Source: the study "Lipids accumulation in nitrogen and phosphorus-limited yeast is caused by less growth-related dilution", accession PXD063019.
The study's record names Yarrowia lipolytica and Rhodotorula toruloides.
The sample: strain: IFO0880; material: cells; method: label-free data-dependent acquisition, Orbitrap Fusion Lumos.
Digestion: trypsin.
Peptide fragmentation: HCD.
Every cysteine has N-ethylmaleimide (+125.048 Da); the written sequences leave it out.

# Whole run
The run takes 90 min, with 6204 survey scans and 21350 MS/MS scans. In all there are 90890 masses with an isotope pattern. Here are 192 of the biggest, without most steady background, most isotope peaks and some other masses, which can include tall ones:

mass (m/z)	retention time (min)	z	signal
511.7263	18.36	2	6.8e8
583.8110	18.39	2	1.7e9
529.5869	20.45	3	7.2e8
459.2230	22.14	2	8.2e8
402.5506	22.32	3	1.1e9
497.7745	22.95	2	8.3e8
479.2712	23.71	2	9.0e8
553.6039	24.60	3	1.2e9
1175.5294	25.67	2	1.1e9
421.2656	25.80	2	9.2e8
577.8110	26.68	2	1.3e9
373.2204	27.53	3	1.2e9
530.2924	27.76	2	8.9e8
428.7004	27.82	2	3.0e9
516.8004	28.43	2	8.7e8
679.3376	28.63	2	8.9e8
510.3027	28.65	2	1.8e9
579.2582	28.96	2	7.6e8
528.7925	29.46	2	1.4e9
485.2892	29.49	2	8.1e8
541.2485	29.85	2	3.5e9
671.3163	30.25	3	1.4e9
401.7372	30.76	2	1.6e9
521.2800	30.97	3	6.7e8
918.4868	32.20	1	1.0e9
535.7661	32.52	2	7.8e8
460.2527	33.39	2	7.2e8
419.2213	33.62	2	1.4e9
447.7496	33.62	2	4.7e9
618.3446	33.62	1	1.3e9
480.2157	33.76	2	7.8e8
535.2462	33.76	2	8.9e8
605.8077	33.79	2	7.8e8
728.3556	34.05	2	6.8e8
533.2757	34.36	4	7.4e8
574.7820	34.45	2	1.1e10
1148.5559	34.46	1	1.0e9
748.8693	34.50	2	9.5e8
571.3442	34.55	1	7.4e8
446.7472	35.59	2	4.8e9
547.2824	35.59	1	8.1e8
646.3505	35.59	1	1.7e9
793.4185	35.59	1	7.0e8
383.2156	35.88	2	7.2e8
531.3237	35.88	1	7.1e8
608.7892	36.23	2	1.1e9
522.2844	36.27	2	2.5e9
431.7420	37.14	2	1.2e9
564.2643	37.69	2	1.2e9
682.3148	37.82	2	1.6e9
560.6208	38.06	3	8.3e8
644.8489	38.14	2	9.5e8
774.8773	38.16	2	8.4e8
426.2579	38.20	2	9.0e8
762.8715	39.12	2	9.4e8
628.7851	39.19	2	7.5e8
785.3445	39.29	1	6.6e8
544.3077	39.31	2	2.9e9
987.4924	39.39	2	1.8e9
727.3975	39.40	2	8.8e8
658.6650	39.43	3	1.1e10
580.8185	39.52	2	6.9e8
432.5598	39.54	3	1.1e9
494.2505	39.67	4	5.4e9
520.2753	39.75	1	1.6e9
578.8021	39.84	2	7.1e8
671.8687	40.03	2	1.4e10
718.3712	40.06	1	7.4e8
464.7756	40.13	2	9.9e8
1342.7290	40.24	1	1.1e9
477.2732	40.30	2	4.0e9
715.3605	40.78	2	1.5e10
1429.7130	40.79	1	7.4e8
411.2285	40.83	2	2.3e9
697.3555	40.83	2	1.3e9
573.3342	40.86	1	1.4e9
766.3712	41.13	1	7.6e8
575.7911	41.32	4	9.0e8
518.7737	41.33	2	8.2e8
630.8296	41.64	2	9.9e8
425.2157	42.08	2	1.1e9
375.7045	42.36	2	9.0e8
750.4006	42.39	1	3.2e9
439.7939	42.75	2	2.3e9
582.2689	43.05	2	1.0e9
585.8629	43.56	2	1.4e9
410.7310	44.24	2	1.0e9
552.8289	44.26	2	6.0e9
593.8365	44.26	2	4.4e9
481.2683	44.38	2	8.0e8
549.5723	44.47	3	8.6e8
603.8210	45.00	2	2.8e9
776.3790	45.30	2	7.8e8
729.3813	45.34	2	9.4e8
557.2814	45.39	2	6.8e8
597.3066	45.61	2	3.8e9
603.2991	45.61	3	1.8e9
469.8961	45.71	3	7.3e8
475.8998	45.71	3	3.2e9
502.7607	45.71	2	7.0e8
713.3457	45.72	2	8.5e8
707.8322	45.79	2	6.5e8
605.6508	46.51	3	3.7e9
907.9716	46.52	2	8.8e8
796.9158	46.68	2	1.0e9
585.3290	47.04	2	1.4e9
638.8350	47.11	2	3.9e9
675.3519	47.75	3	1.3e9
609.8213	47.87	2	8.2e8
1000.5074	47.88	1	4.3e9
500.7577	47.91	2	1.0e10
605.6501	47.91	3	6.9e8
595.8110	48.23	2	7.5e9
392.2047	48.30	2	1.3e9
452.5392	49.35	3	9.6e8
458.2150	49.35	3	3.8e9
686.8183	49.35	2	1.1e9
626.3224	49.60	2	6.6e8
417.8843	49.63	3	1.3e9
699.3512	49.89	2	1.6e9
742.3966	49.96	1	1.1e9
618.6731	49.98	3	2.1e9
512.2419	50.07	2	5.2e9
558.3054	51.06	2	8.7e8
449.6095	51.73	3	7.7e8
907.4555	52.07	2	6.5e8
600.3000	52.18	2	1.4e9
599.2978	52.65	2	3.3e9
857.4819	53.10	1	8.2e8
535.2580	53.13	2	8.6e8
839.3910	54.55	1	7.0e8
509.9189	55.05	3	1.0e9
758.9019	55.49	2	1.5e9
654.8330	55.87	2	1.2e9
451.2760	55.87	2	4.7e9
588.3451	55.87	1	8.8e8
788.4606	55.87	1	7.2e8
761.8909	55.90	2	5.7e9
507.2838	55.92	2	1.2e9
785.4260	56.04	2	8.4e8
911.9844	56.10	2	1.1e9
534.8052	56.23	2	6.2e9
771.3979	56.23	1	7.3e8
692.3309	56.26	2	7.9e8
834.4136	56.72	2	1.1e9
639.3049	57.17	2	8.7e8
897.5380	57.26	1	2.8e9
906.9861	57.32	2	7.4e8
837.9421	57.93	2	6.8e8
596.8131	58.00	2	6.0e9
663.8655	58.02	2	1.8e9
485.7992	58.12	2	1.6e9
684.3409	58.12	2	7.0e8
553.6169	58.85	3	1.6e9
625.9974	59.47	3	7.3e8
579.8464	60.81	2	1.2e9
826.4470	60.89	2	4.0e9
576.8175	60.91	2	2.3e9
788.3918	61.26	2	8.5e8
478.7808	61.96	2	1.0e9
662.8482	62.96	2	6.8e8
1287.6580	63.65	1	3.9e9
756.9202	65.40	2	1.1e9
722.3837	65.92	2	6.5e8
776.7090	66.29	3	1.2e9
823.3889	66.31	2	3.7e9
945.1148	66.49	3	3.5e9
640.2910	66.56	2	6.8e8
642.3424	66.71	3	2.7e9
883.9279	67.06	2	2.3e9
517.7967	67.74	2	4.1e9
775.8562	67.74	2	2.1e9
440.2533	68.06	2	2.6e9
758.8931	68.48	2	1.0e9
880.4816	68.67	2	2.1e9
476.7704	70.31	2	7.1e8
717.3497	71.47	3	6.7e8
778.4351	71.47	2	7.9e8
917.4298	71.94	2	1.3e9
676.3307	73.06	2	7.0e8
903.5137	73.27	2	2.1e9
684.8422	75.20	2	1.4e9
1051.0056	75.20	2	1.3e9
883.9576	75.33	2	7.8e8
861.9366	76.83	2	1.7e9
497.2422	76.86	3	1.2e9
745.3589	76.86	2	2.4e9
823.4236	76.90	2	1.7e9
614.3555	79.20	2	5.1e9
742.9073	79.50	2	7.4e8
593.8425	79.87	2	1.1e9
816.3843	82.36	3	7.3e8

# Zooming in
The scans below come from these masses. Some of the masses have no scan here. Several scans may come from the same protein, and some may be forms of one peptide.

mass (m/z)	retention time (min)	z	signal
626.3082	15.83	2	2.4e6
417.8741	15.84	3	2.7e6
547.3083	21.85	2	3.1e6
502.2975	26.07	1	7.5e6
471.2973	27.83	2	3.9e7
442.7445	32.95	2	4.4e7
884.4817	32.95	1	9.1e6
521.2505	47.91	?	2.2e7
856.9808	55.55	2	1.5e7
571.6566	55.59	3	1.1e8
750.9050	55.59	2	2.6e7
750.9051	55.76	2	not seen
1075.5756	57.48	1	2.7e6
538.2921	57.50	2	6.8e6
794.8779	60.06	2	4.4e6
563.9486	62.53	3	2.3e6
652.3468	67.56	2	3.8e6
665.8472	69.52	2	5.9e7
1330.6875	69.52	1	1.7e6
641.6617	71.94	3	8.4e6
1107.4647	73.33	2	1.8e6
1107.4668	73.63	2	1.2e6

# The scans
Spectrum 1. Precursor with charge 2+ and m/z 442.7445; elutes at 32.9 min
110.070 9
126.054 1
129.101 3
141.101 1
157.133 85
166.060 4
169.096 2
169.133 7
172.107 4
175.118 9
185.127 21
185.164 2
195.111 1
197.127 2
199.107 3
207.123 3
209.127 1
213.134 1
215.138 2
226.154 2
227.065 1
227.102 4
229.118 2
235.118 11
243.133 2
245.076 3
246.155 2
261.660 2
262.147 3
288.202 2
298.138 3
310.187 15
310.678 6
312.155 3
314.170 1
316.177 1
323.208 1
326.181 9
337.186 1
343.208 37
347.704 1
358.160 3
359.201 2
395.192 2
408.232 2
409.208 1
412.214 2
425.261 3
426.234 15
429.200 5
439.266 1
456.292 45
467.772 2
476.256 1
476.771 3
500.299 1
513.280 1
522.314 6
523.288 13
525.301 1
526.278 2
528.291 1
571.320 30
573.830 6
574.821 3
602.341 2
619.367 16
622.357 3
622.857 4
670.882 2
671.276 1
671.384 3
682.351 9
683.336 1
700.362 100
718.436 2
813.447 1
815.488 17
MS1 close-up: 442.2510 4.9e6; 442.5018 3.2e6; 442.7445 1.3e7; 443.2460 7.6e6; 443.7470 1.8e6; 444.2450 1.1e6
Peptide candidates: {"AIEDIPAR": "99%"}
Assigned peaks: 175.118 = y1; 246.155 = y2; 343.208 = y3; 456.292 = y4; 571.320 = y5; 700.362 = y6; 813.447 = y7; 185.127 = b2; 314.170 = b3; 429.200 = b4; 326.181 = y3-NH3; 439.266 = y4-NH3; 682.351 = y6-H2O; 683.336 = y6-NH3; 157.133 = a2; 141.101 = int PA-CO; 169.096 = int PA; 215.138 = int IE-CO; 227.065 = int ED-H2O; 229.118 = int DI; 243.133 = int IE; 245.076 = int ED; 358.160 = int IED
Further peaks fit a co-eluting peptide: KPEAPPPPHPVPPHLR/4 at m/z 442.25, with 226.154 = b2; 288.202 = y2; 425.261 = y3; 426.234 = b4; 522.314 = y4; 523.288 = b5; 619.367 = y5; 718.436 = y6; 815.488 = y7

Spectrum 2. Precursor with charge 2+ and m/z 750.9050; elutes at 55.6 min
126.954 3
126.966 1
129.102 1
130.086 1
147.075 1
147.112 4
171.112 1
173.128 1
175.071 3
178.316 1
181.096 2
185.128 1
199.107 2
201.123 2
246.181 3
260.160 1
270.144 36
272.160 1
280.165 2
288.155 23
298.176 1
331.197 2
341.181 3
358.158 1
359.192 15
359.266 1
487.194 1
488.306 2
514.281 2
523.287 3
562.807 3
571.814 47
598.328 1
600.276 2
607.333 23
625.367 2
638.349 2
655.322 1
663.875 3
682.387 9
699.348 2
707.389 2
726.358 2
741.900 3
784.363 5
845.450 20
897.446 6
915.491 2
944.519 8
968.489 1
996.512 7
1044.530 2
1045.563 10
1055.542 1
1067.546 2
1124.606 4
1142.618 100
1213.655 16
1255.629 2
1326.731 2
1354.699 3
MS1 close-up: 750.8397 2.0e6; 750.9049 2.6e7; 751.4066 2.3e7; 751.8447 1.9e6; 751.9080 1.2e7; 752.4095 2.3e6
Peptide candidates: {"SSIAPTVYGHEIVK": "99%"}
Assigned peaks: 147.112 = y1; 246.181 = y2; 359.266 = y3; 488.306 = y4; 625.367 = y5; 682.387 = y6; 845.450 = y7; 944.519 = y8; 1045.563 = y9; 523.287 = y9++; 1142.618 = y10; 571.814 = y10++; 1213.655 = y11; 607.333 = y11++; 1326.731 = y12; 663.875 = y12++; 707.389 = y13++; 175.071 = b2; 288.155 = b3; 359.192 = b4; 1255.629 = b12; 1354.699 = b13; 129.102 = y1-H2O; 130.086 = y1-NH3; 514.281 = y9-H2O++; 1124.606 = y10-H2O; 562.807 = y10-H2O++; 598.328 = y11-H2O++; 270.144 = b3-H2O; 341.181 = b4-H2O; 638.349 = b7-H2O; 147.075 = a2; 260.160 = a3; 331.197 = a4; 741.900 = prec-H2O++; 171.112 = int PT-CO; 173.128 = int SI-CO; 181.096 = int PT-H2O; 185.128 = int IA; 199.107 = int PT; 201.123 = int SI; 272.160 = int SIA; 280.165 = int PTV-H2O; 298.176 = int PTV; 487.194 = int YGHE; 655.322 = int PTVYGH

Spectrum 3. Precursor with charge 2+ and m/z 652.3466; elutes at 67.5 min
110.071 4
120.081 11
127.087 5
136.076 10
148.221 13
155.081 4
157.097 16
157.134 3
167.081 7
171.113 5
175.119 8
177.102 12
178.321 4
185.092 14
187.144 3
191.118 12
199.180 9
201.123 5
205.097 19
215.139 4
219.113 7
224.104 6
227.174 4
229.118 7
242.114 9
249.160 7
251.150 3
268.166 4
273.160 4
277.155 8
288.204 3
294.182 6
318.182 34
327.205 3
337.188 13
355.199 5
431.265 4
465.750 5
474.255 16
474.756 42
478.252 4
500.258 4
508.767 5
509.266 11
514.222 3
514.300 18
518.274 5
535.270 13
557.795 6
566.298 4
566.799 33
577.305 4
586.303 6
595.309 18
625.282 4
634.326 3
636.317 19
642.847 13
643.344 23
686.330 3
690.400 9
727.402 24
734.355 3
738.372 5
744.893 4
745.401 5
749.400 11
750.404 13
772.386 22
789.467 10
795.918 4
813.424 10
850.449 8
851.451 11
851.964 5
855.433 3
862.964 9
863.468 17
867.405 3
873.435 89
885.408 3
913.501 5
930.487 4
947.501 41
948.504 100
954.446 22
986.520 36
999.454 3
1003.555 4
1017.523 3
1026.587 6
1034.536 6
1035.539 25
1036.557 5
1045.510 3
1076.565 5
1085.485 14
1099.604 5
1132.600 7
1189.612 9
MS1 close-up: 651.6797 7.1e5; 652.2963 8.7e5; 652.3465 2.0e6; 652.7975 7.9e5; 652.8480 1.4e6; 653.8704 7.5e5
Peptide candidates: {"GFLITEEPELR": "99%"}
Assigned peaks: 175.119 = y1; 288.204 = y2; 514.300 = y4; 643.344 = y5; 772.386 = y6; 873.435 = y7; 986.520 = y8; 1099.604 = y9; 205.097 = b2; 318.182 = b3; 431.265 = b4; 177.102 = a2; 120.081 = immonium F

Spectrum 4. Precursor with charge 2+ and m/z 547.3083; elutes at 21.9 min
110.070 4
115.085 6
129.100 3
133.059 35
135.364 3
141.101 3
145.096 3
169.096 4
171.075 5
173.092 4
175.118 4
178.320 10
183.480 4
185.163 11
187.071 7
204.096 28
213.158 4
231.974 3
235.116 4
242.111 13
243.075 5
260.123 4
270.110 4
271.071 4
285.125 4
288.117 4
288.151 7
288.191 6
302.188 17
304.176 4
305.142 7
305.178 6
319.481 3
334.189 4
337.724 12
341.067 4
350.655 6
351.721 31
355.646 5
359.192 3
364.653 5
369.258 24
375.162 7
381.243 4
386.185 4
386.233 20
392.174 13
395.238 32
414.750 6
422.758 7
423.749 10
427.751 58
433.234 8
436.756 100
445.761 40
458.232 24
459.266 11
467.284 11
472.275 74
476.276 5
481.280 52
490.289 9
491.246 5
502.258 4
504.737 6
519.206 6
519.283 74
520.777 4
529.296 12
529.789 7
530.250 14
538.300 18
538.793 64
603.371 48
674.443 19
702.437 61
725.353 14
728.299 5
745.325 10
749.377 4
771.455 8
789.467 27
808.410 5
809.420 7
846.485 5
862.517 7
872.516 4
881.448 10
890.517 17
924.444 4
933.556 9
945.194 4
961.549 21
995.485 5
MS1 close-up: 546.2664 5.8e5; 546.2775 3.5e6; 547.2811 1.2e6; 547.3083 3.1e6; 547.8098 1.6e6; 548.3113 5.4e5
Peptide candidates: {"LVRPHVSTAN": "99%"}
Assigned peaks: 133.059 = y1; 204.096 = y2; 305.142 = y3; 392.174 = y4; 491.246 = y5; 725.353 = y7; 881.448 = y8; 213.158 = b2; 369.258 = b3; 603.371 = b5; 302.188 = b5++; 702.437 = b6; 351.721 = b6++; 789.467 = b7; 395.238 = b7++; 890.517 = b8; 445.761 = b8++; 961.549 = b9; 481.280 = b9++; 187.071 = y2-NH3; 288.117 = y3-NH3; 771.455 = b7-H2O; 386.233 = b7-H2O++; 436.756 = b8-H2O++; 472.275 = b9-H2O++; 185.163 = a2; 674.443 = a6; 862.517 = a8; 933.556 = a9; 538.300 = prec-H2O++; 538.793 = prec-NH3++; 145.096 = int TA-CO; 173.092 = int TA; 235.116 = int PH; 242.111 = int STA-H2O; 260.123 = int STA; 288.151 = int VST; 359.192 = int VSTA; 490.289 = int VRPH; 110.070 = immonium H

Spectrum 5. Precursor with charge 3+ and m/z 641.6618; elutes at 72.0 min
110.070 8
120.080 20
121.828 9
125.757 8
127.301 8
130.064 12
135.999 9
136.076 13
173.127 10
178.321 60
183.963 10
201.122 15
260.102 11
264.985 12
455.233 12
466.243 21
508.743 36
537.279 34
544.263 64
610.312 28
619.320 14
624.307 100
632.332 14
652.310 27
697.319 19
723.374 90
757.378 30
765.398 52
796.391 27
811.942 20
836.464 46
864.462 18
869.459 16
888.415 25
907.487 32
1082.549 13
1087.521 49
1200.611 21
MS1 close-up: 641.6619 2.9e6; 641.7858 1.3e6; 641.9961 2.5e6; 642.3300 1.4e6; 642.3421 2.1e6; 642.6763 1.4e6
Peptide candidates: {"TDREIAAMQALVSAYQR": "99%"}
Assigned peaks: 466.243 = y3; 537.279 = y4; 624.307 = y5; 723.374 = y6; 836.464 = y7; 907.487 = y8; 619.320 = y11++; 757.378 = b7; 888.415 = b8; 508.743 = b9++; 1087.521 = b10; 544.263 = b10++; 1200.611 = b11; 610.312 = y11-H2O++; 136.076 = immonium Y

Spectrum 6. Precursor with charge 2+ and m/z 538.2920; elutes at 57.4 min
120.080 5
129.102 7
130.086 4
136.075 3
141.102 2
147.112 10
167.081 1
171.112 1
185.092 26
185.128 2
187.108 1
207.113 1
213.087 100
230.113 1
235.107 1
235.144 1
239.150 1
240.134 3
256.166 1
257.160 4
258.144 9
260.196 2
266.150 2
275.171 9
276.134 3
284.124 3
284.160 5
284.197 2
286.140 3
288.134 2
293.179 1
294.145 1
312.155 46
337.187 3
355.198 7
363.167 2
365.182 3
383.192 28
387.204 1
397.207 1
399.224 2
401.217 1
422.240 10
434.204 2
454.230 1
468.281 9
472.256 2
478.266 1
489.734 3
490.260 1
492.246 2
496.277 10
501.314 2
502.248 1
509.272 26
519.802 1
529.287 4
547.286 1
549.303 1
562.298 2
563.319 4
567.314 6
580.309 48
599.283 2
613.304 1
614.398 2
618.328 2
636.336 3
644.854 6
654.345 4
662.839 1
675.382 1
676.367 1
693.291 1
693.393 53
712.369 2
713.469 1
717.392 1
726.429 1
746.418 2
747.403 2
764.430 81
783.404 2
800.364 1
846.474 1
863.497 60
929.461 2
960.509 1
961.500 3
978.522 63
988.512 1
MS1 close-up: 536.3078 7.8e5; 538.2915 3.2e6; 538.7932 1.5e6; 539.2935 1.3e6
Peptide candidates: {"PDVALASFQK": "99%"}
Assigned peaks: 147.112 = y1; 275.171 = y2; 422.240 = y3; 509.272 = y4; 580.309 = y5; 693.393 = y6; 764.430 = y7; 863.497 = y8; 978.522 = y9; 213.087 = b2; 312.155 = b3; 383.192 = b4; 496.277 = b5; 567.314 = b6; 654.345 = b7; 129.102 = y1-H2O; 130.086 = y1-NH3; 257.160 = y2-H2O; 258.144 = y2-NH3; 492.246 = y4-NH3; 562.298 = y5-H2O; 675.382 = y6-H2O; 676.367 = y6-NH3; 746.418 = y7-H2O; 747.403 = y7-NH3; 846.474 = y8-NH3; 960.509 = y9-H2O; 961.500 = y9-NH3; 294.145 = b3-H2O; 365.182 = b4-H2O; 478.266 = b5-H2O; 549.303 = b6-H2O; 636.336 = b7-H2O; 783.404 = b8-H2O; 185.092 = a2; 284.160 = a3; 355.198 = a4; 468.281 = a5; 529.287 = prec-H2O++; 171.112 = int VA; 185.128 = int AL; 207.113 = int SF-CO; 235.107 = int SF; 256.166 = int ALA; 276.134 = int FQ; 284.197 = int VAL; 286.140 = int DVA; 363.167 = int SFQ; 399.224 = int DVAL; 434.204 = int ASFQ; 120.080 = immonium F

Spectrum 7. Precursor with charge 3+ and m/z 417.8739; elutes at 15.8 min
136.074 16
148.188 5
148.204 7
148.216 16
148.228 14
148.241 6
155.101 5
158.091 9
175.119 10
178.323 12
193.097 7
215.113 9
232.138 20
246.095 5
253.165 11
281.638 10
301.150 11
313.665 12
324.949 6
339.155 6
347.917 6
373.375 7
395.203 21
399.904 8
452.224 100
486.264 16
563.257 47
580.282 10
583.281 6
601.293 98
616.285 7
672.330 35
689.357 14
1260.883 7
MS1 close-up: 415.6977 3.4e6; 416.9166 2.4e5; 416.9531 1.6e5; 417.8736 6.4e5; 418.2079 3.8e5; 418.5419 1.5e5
Peptide candidates: {"LRSEDAQGYGR": "99%"}
Assigned peaks: 175.119 = y1; 232.138 = y2; 395.203 = y3; 452.224 = y4; 580.282 = y5; 486.264 = b4; 601.293 = b5; 301.150 = b5++; 672.330 = b6; 158.091 = y1-NH3; 215.113 = y2-NH3; 563.257 = y5-NH3; 253.165 = b2-NH3; 583.281 = b5-H2O; 136.074 = immonium Y

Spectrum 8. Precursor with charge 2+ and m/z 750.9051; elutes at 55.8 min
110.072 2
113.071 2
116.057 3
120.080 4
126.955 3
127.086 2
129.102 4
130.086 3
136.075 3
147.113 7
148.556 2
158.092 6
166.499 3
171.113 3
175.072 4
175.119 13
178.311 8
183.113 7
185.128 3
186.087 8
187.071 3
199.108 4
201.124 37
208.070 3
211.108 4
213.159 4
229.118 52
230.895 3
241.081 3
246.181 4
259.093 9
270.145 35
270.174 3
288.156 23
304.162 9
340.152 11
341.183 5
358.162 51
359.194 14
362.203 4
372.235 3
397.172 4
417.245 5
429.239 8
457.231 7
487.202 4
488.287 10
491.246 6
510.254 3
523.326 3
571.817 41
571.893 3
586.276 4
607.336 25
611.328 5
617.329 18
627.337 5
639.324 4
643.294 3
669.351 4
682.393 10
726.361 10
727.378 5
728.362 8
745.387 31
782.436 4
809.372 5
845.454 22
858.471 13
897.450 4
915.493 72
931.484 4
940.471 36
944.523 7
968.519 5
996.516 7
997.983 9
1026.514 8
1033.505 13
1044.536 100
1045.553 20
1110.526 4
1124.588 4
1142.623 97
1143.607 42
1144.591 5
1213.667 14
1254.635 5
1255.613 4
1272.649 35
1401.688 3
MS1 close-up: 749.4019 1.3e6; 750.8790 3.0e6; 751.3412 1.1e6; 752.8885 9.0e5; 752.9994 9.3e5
Same precursor as scan 2 and at about the same time. The peaks in common include that scan's y2, y6, y7, y8, y10, y10++, y11 and y11++.
Peptide candidates: {"SSIAPTVYGHEIVK": "99%"}
Assigned peaks: 147.113 = y1; 246.181 = y2; 682.393 = y6; 845.454 = y7; 944.523 = y8; 1142.623 = y10; 571.817 = y10++; 1213.667 = y11; 607.336 = y11++; 175.072 = b2; 288.156 = b3; 359.194 = b4; 129.102 = y1-H2O; 130.086 = y1-NH3; 270.145 = b3-H2O; 341.183 = b4-H2O; 110.072 = immonium H; 136.075 = immonium Y

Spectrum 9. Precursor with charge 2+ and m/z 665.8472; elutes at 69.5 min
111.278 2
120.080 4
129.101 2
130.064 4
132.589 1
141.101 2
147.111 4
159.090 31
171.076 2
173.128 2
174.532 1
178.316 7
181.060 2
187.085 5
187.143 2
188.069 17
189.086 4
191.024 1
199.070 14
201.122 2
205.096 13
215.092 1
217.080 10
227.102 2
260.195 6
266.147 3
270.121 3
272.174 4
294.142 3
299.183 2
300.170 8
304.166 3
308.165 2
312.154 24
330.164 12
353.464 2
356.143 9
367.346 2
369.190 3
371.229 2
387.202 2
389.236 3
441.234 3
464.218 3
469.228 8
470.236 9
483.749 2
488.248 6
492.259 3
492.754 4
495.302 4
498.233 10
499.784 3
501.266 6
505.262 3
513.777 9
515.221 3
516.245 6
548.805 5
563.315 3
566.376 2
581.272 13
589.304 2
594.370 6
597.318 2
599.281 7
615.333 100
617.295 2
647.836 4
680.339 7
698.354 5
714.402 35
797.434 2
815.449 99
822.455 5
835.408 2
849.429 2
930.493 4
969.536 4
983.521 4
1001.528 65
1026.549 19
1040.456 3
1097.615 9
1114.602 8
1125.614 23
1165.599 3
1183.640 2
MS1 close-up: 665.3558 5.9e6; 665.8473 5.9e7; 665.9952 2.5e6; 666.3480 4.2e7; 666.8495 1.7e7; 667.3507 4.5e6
Peptide candidates: {"ESLWTVPEEIK": "99%"}
Assigned peaks: 147.111 = y1; 260.195 = y2; 389.236 = y3; 615.333 = y5; 308.165 = y5++; 714.402 = y6; 815.449 = y7; 1001.528 = y8; 501.266 = y8++; 1114.602 = y9; 217.080 = b2; 330.164 = b3; 516.245 = b4; 617.295 = b5; 129.101 = y1-H2O; 371.229 = y3-H2O; 597.318 = y5-H2O; 797.434 = y7-H2O; 983.521 = y8-H2O; 492.259 = y8-H2O++; 492.754 = y8-NH3++; 548.805 = y9-H2O++; 1183.640 = y10-H2O; 199.070 = b2-H2O; 312.154 = b3-H2O; 498.233 = b4-H2O; 599.281 = b5-H2O; 698.354 = b6-H2O; 189.086 = a2; 488.248 = a4; 173.128 = int SL-CO; 201.122 = int SL; 227.102 = int PE; 272.174 = int LW-CO; 300.170 = int LW; 356.143 = int PEE; 369.190 = int SLW-H2O; 387.202 = int SLW; 469.228 = int PEEI; 159.090 = immonium W

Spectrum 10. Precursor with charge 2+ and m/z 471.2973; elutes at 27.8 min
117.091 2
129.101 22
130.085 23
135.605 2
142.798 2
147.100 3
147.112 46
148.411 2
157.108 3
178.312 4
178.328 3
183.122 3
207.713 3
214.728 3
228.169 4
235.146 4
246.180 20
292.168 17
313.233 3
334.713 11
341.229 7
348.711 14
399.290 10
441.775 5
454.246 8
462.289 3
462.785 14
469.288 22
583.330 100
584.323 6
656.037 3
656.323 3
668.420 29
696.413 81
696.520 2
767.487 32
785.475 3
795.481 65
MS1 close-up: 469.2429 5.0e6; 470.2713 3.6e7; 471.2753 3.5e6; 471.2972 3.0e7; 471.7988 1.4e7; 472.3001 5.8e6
Peptide candidates: {"RALQNLVK": "99%"}
Assigned peaks: 147.112 = y1; 246.180 = y2; 341.229 = b3; 469.288 = b4; 235.146 = b4++; 583.330 = b5; 292.168 = b5++; 696.413 = b6; 348.711 = b6++; 795.481 = b7; 129.101 = y1-H2O; 130.085 = y1-NH3; 228.169 = y2-H2O; 313.233 = a3; 668.420 = a6; 767.487 = a7; 462.289 = prec-H2O++; 462.785 = prec-NH3++

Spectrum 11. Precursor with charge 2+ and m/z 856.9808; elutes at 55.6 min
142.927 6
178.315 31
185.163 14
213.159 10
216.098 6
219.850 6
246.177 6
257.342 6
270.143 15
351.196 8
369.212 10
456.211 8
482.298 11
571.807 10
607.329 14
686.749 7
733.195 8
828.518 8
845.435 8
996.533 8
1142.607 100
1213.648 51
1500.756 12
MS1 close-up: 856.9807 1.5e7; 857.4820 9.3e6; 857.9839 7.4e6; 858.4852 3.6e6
Against scan 8, the neutral mass is about 212.15 Da heavier. The peaks in common include scan 8's y2, y7, y10, y10++, y11 and y11++.
Peptide candidates: {"LVSSIAPTVYGHEIVK": "90%"}
Assigned peaks: 246.177 = y2; 845.435 = y7; 1142.607 = y10; 571.807 = y10++; 1213.648 = y11; 607.329 = y11++; 213.159 = b2; 369.212 = b4-H2O; 482.298 = b5-H2O; 185.163 = a2; 270.143 = int APT

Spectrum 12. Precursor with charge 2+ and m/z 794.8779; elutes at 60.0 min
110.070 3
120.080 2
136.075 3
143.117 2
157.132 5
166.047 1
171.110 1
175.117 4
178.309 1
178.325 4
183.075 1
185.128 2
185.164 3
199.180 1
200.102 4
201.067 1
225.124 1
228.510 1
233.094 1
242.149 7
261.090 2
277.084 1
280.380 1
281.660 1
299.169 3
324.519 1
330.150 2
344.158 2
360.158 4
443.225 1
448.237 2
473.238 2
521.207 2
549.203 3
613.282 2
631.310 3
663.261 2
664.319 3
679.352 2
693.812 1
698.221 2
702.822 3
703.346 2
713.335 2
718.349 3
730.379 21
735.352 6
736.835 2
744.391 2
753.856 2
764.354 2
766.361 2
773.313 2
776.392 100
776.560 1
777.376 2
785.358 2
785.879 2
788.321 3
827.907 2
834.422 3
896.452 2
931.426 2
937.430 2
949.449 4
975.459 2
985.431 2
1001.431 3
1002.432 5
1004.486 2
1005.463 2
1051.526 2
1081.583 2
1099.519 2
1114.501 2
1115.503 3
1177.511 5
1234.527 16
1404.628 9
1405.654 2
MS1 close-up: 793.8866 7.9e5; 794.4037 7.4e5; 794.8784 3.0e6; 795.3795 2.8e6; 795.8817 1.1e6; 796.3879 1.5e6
Peptide candidates: {"AIGLGCDVASEDSVK": "99%"}
Assigned peaks: 448.237 = y4; 664.319 = y6; 735.352 = y7; 834.422 = y8; 949.449 = y9; 1177.511 = y10; 1234.527 = y11; 1404.628 = y13; 702.822 = y13++; 185.128 = b2; 242.149 = b3; 931.426 = y9-H2O; 693.812 = y13-H2O++; 157.132 = a2; 785.879 = prec-H2O++

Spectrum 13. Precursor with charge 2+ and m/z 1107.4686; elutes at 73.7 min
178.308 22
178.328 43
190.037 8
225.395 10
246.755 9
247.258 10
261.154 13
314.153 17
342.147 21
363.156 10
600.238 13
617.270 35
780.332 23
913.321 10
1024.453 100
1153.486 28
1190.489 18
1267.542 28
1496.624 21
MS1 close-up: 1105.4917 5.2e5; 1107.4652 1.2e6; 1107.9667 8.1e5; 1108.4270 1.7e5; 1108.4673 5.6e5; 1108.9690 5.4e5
Peptide candidates: {"LCFDNTQNEPFYCQNK": "99%"}
Assigned peaks: 261.154 = y2; 617.270 = y4; 780.332 = y5; 1024.453 = y7; 1153.486 = y8; 1267.542 = y9; 1496.624 = y11; 342.147 = b2; 1190.489 = b9; 600.238 = y4-NH3; 314.153 = a2

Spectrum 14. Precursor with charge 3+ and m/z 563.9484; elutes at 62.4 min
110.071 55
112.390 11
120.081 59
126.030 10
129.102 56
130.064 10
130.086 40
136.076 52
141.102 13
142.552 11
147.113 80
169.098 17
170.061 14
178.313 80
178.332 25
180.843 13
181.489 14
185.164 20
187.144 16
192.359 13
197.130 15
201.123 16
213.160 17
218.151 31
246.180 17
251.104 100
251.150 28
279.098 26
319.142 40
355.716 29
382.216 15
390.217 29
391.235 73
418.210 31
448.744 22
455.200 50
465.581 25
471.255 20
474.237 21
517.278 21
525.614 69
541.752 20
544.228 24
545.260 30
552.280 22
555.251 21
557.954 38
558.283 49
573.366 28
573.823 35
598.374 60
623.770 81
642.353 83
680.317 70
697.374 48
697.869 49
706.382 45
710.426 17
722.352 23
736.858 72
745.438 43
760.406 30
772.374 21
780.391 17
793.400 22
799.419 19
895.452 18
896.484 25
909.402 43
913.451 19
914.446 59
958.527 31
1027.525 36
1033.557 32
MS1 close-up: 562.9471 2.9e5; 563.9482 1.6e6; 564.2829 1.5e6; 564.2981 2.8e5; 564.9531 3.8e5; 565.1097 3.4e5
Peptide candidates: {"DYQHLHDAHELLAK": "99%"}
Assigned peaks: 147.113 = y1; 218.151 = y2; 573.366 = y5; 710.426 = y6; 355.716 = y6++; 391.235 = y7++; 896.484 = y8; 448.744 = y8++; 1033.557 = y9; 517.278 = y9++; 573.823 = y10++; 642.353 = y11++; 706.382 = y12++; 471.255 = y12+++; 525.614 = y13+++; 279.098 = b2; 544.228 = b4; 909.402 = b7; 455.200 = b7++; 623.770 = b10++; 680.317 = b11++; 736.858 = b12++; 772.374 = b13++; 129.102 = y1-H2O; 130.086 = y1-NH3; 201.123 = y2-NH3; 697.374 = y12-H2O++; 697.869 = y12-NH3++; 251.104 = a2; 557.954 = prec-H2O+++; 558.283 = prec-NH3+++; 110.071 = immonium H; 136.076 = immonium Y

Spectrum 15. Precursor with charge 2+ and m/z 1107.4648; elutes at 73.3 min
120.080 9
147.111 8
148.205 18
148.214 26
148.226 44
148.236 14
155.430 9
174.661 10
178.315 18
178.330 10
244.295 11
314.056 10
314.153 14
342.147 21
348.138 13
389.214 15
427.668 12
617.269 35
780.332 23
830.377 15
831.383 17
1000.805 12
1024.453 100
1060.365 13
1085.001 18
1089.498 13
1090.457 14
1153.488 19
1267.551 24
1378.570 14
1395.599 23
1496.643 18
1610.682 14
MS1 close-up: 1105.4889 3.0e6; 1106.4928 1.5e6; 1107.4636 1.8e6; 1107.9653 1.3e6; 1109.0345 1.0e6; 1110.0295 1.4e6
Same precursor as scan 13 and at about the same time. Shared peaks include that scan's b2, y4, y5, y7, y8, y9 and y11.
Peptide candidates: {"LCFDNTQNEPFYCQNK": "99%"}
Assigned peaks: 147.111 = y1; 389.214 = y3; 617.269 = y4; 780.332 = y5; 1024.453 = y7; 1153.488 = y8; 1267.551 = y9; 1395.599 = y10; 1496.643 = y11; 1610.682 = y12; 342.147 = b2; 1378.570 = y10-NH3; 314.153 = a2; 120.080 = immonium F

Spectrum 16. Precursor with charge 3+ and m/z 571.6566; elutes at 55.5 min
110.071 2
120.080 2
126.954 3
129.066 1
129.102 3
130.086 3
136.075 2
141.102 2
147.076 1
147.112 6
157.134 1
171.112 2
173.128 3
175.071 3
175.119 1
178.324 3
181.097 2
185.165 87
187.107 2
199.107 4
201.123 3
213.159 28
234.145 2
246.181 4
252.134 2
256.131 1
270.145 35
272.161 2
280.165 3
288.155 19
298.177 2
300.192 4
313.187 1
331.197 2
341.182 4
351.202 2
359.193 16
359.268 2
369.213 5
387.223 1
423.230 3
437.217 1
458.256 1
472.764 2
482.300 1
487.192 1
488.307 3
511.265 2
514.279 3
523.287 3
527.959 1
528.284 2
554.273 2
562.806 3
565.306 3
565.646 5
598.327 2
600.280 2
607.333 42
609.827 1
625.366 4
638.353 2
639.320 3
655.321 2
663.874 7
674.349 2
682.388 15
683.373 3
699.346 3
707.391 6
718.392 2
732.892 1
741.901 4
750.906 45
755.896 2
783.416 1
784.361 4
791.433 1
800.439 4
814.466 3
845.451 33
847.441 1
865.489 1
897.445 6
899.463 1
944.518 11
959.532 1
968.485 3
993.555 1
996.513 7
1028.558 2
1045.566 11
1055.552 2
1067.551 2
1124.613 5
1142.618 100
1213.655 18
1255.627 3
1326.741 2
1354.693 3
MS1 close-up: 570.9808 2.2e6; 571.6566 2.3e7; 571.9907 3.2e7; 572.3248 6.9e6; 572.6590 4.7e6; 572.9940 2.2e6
The same neutral mass as scan 11, at another charge and at about the same time. Recurring here: scan 11's b2, y2, y7, y10, y11 and y11++.
Peptide candidates: {"LVSSIAPTVYGHEIVK": "99%"}
Assigned peaks: 147.112 = y1; 246.181 = y2; 359.268 = y3; 488.307 = y4; 625.366 = y5; 313.187 = y5++; 682.388 = y6; 845.451 = y7; 423.230 = y7++; 944.518 = y8; 472.764 = y8++; 1045.566 = y9; 523.287 = y9++; 1142.618 = y10; 1213.655 = y11; 607.333 = y11++; 1326.741 = y12; 663.874 = y12++; 707.391 = y13++; 750.906 = y14++; 800.439 = y15++; 213.159 = b2; 300.192 = b3; 387.223 = b4; 1354.693 = b13; 129.102 = y1-H2O; 130.086 = y1-NH3; 514.279 = y9-H2O++; 1124.613 = y10-H2O; 562.806 = y10-H2O++; 598.327 = y11-H2O++; 741.901 = y14-H2O++; 791.433 = y15-H2O++; 369.213 = b4-H2O; 482.300 = b5-H2O; 185.165 = a2; 147.076 = int SS-CO; 171.112 = int PT-CO; 173.128 = int SI-CO; 175.071 = int SS; 181.097 = int PT-H2O; 187.107 = int VS; 199.107 = int PT; 201.123 = int SI; 252.134 = int APT-H2O; 270.145 = int APT; 272.161 = int SIA; 280.165 = int PTV-H2O; 288.155 = int SSI; 298.177 = int PTV; 359.193 = int SSIA; 437.217 = int GHEI; 487.192 = int YGHE; 655.321 = int PTVYGH; 110.071 = immonium H; 136.075 = immonium Y
Further peaks fit a co-eluting peptide: RPDAAQLLQHSFISK/3 at m/z 570.98, with 234.145 = y2; 511.265 = b5; 639.320 = b6; 718.392 = y6; 865.489 = b8; 959.532 = y8

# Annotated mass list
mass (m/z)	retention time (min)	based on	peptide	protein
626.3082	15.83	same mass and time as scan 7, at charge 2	LRSEDAQGYGR	DNA replication licensing factor MCM6 (A0A0K3CIX4)
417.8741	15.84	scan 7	LRSEDAQGYGR	DNA replication licensing factor MCM6 (A0A0K3CIX4)
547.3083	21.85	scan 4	LVRPHVSTAN	Transcription factor hoxa13 (A0A2T0AHZ7)
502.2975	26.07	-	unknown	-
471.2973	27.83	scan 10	RALQNLVK	DNA replication licensing factor MCM6 (A0A0K3CIX4)
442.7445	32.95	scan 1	AIEDIPAR	Transcription factor hoxa13 (A0A2T0AHZ7)
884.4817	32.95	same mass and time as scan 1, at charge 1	AIEDIPAR	Transcription factor hoxa13 (A0A2T0AHZ7)
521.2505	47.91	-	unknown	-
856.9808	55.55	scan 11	LVSSIAPTVYGHEIVK	DNA replication licensing factor MCM6 (A0A0K3CIX4)
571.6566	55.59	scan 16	LVSSIAPTVYGHEIVK	DNA replication licensing factor MCM6 (A0A0K3CIX4)
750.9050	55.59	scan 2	SSIAPTVYGHEIVK	DNA replication licensing factor MCM6 (A0A0K3CIX4)
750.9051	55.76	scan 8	SSIAPTVYGHEIVK	DNA replication licensing factor MCM6 (A0A0K3CIX4)
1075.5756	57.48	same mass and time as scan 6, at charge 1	PDVALASFQK	COP9 signalosome complex subunit 2 (A0A0K3C3R4)
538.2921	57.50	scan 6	PDVALASFQK	COP9 signalosome complex subunit 2 (A0A0K3C3R4)
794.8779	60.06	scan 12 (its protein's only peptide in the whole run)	AIGLGCDVASEDSVK	D-arabinitol 2-dehydrogenase (A0A2T0A1L0) (rests on one peptide)
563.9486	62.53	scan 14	DYQHLHDAHELLAK	DNA replication licensing factor MCM6 (A0A0K3CIX4)
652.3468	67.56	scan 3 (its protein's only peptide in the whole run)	GFLITEEPELR	BY PROTMAP: gi|472582460|gb|EMS20146.1| amidohydrolase family protein [Rhodosporidium toruloides NP11] gi|647402412|emb|CDR48666.1| RHTO0S19e01992g1_1 [Rhodosporidium toruloides] (A0A0K3CLK1) (rests on one peptide)
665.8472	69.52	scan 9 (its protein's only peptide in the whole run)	ESLWTVPEEIK	FGENESH: predicted gene_9.27 protein (A0A0K3CK73) (rests on one peptide)
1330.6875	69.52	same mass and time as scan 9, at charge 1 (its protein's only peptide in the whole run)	ESLWTVPEEIK	FGENESH: predicted gene_9.27 protein (A0A0K3CK73) (rests on one peptide)
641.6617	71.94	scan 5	TDREIAAMQALVSAYQR	COP9 signalosome complex subunit 2 (A0A0K3C3R4)
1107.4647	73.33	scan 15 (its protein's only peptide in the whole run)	LCFDNTQNEPFYCQNK	BY PROTMAP: gi|472580825|gb|EMS18598.1| macrofage activating glycoprotein [Rhodosporidium toruloides NP11] gi|647399860|emb|CDR44832.1| RHTO0S10e01508g1_1 [Rhodosporidium toruloides] (A0A0K3CFJ2) (rests on one peptide)
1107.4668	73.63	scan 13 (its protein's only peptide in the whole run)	LCFDNTQNEPFYCQNK	BY PROTMAP: gi|472580825|gb|EMS18598.1| macrofage activating glycoprotein [Rhodosporidium toruloides NP11] gi|647399860|emb|CDR44832.1| RHTO0S10e01508g1_1 [Rhodosporidium toruloides] (A0A0K3CFJ2) (rests on one peptide)

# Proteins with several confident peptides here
- Scans 1 and 4: 2 peptides of Transcription factor hoxa13 (AAT19DRAFT_8668, A0A2T0AHZ7). These scans cover residues 190-199 and 477-484 of its 1104 residues.
- Scans 2, 7, 8, 10, 11, 14 and 16: 5 peptides of DNA replication licensing factor MCM6 (FGENESH: predicted gene_8.313, A0A0K3CIX4). These scans cover residues 127-140, 155-162, 460-475 and 711-721 of its 939 residues.
- Scans 5 and 6: 2 peptides of COP9 signalosome complex subunit 2 (FGENESH: predicted gene_1.75, A0A0K3C3R4). These scans cover residues 44-53 and 308-324 of its 480 residues.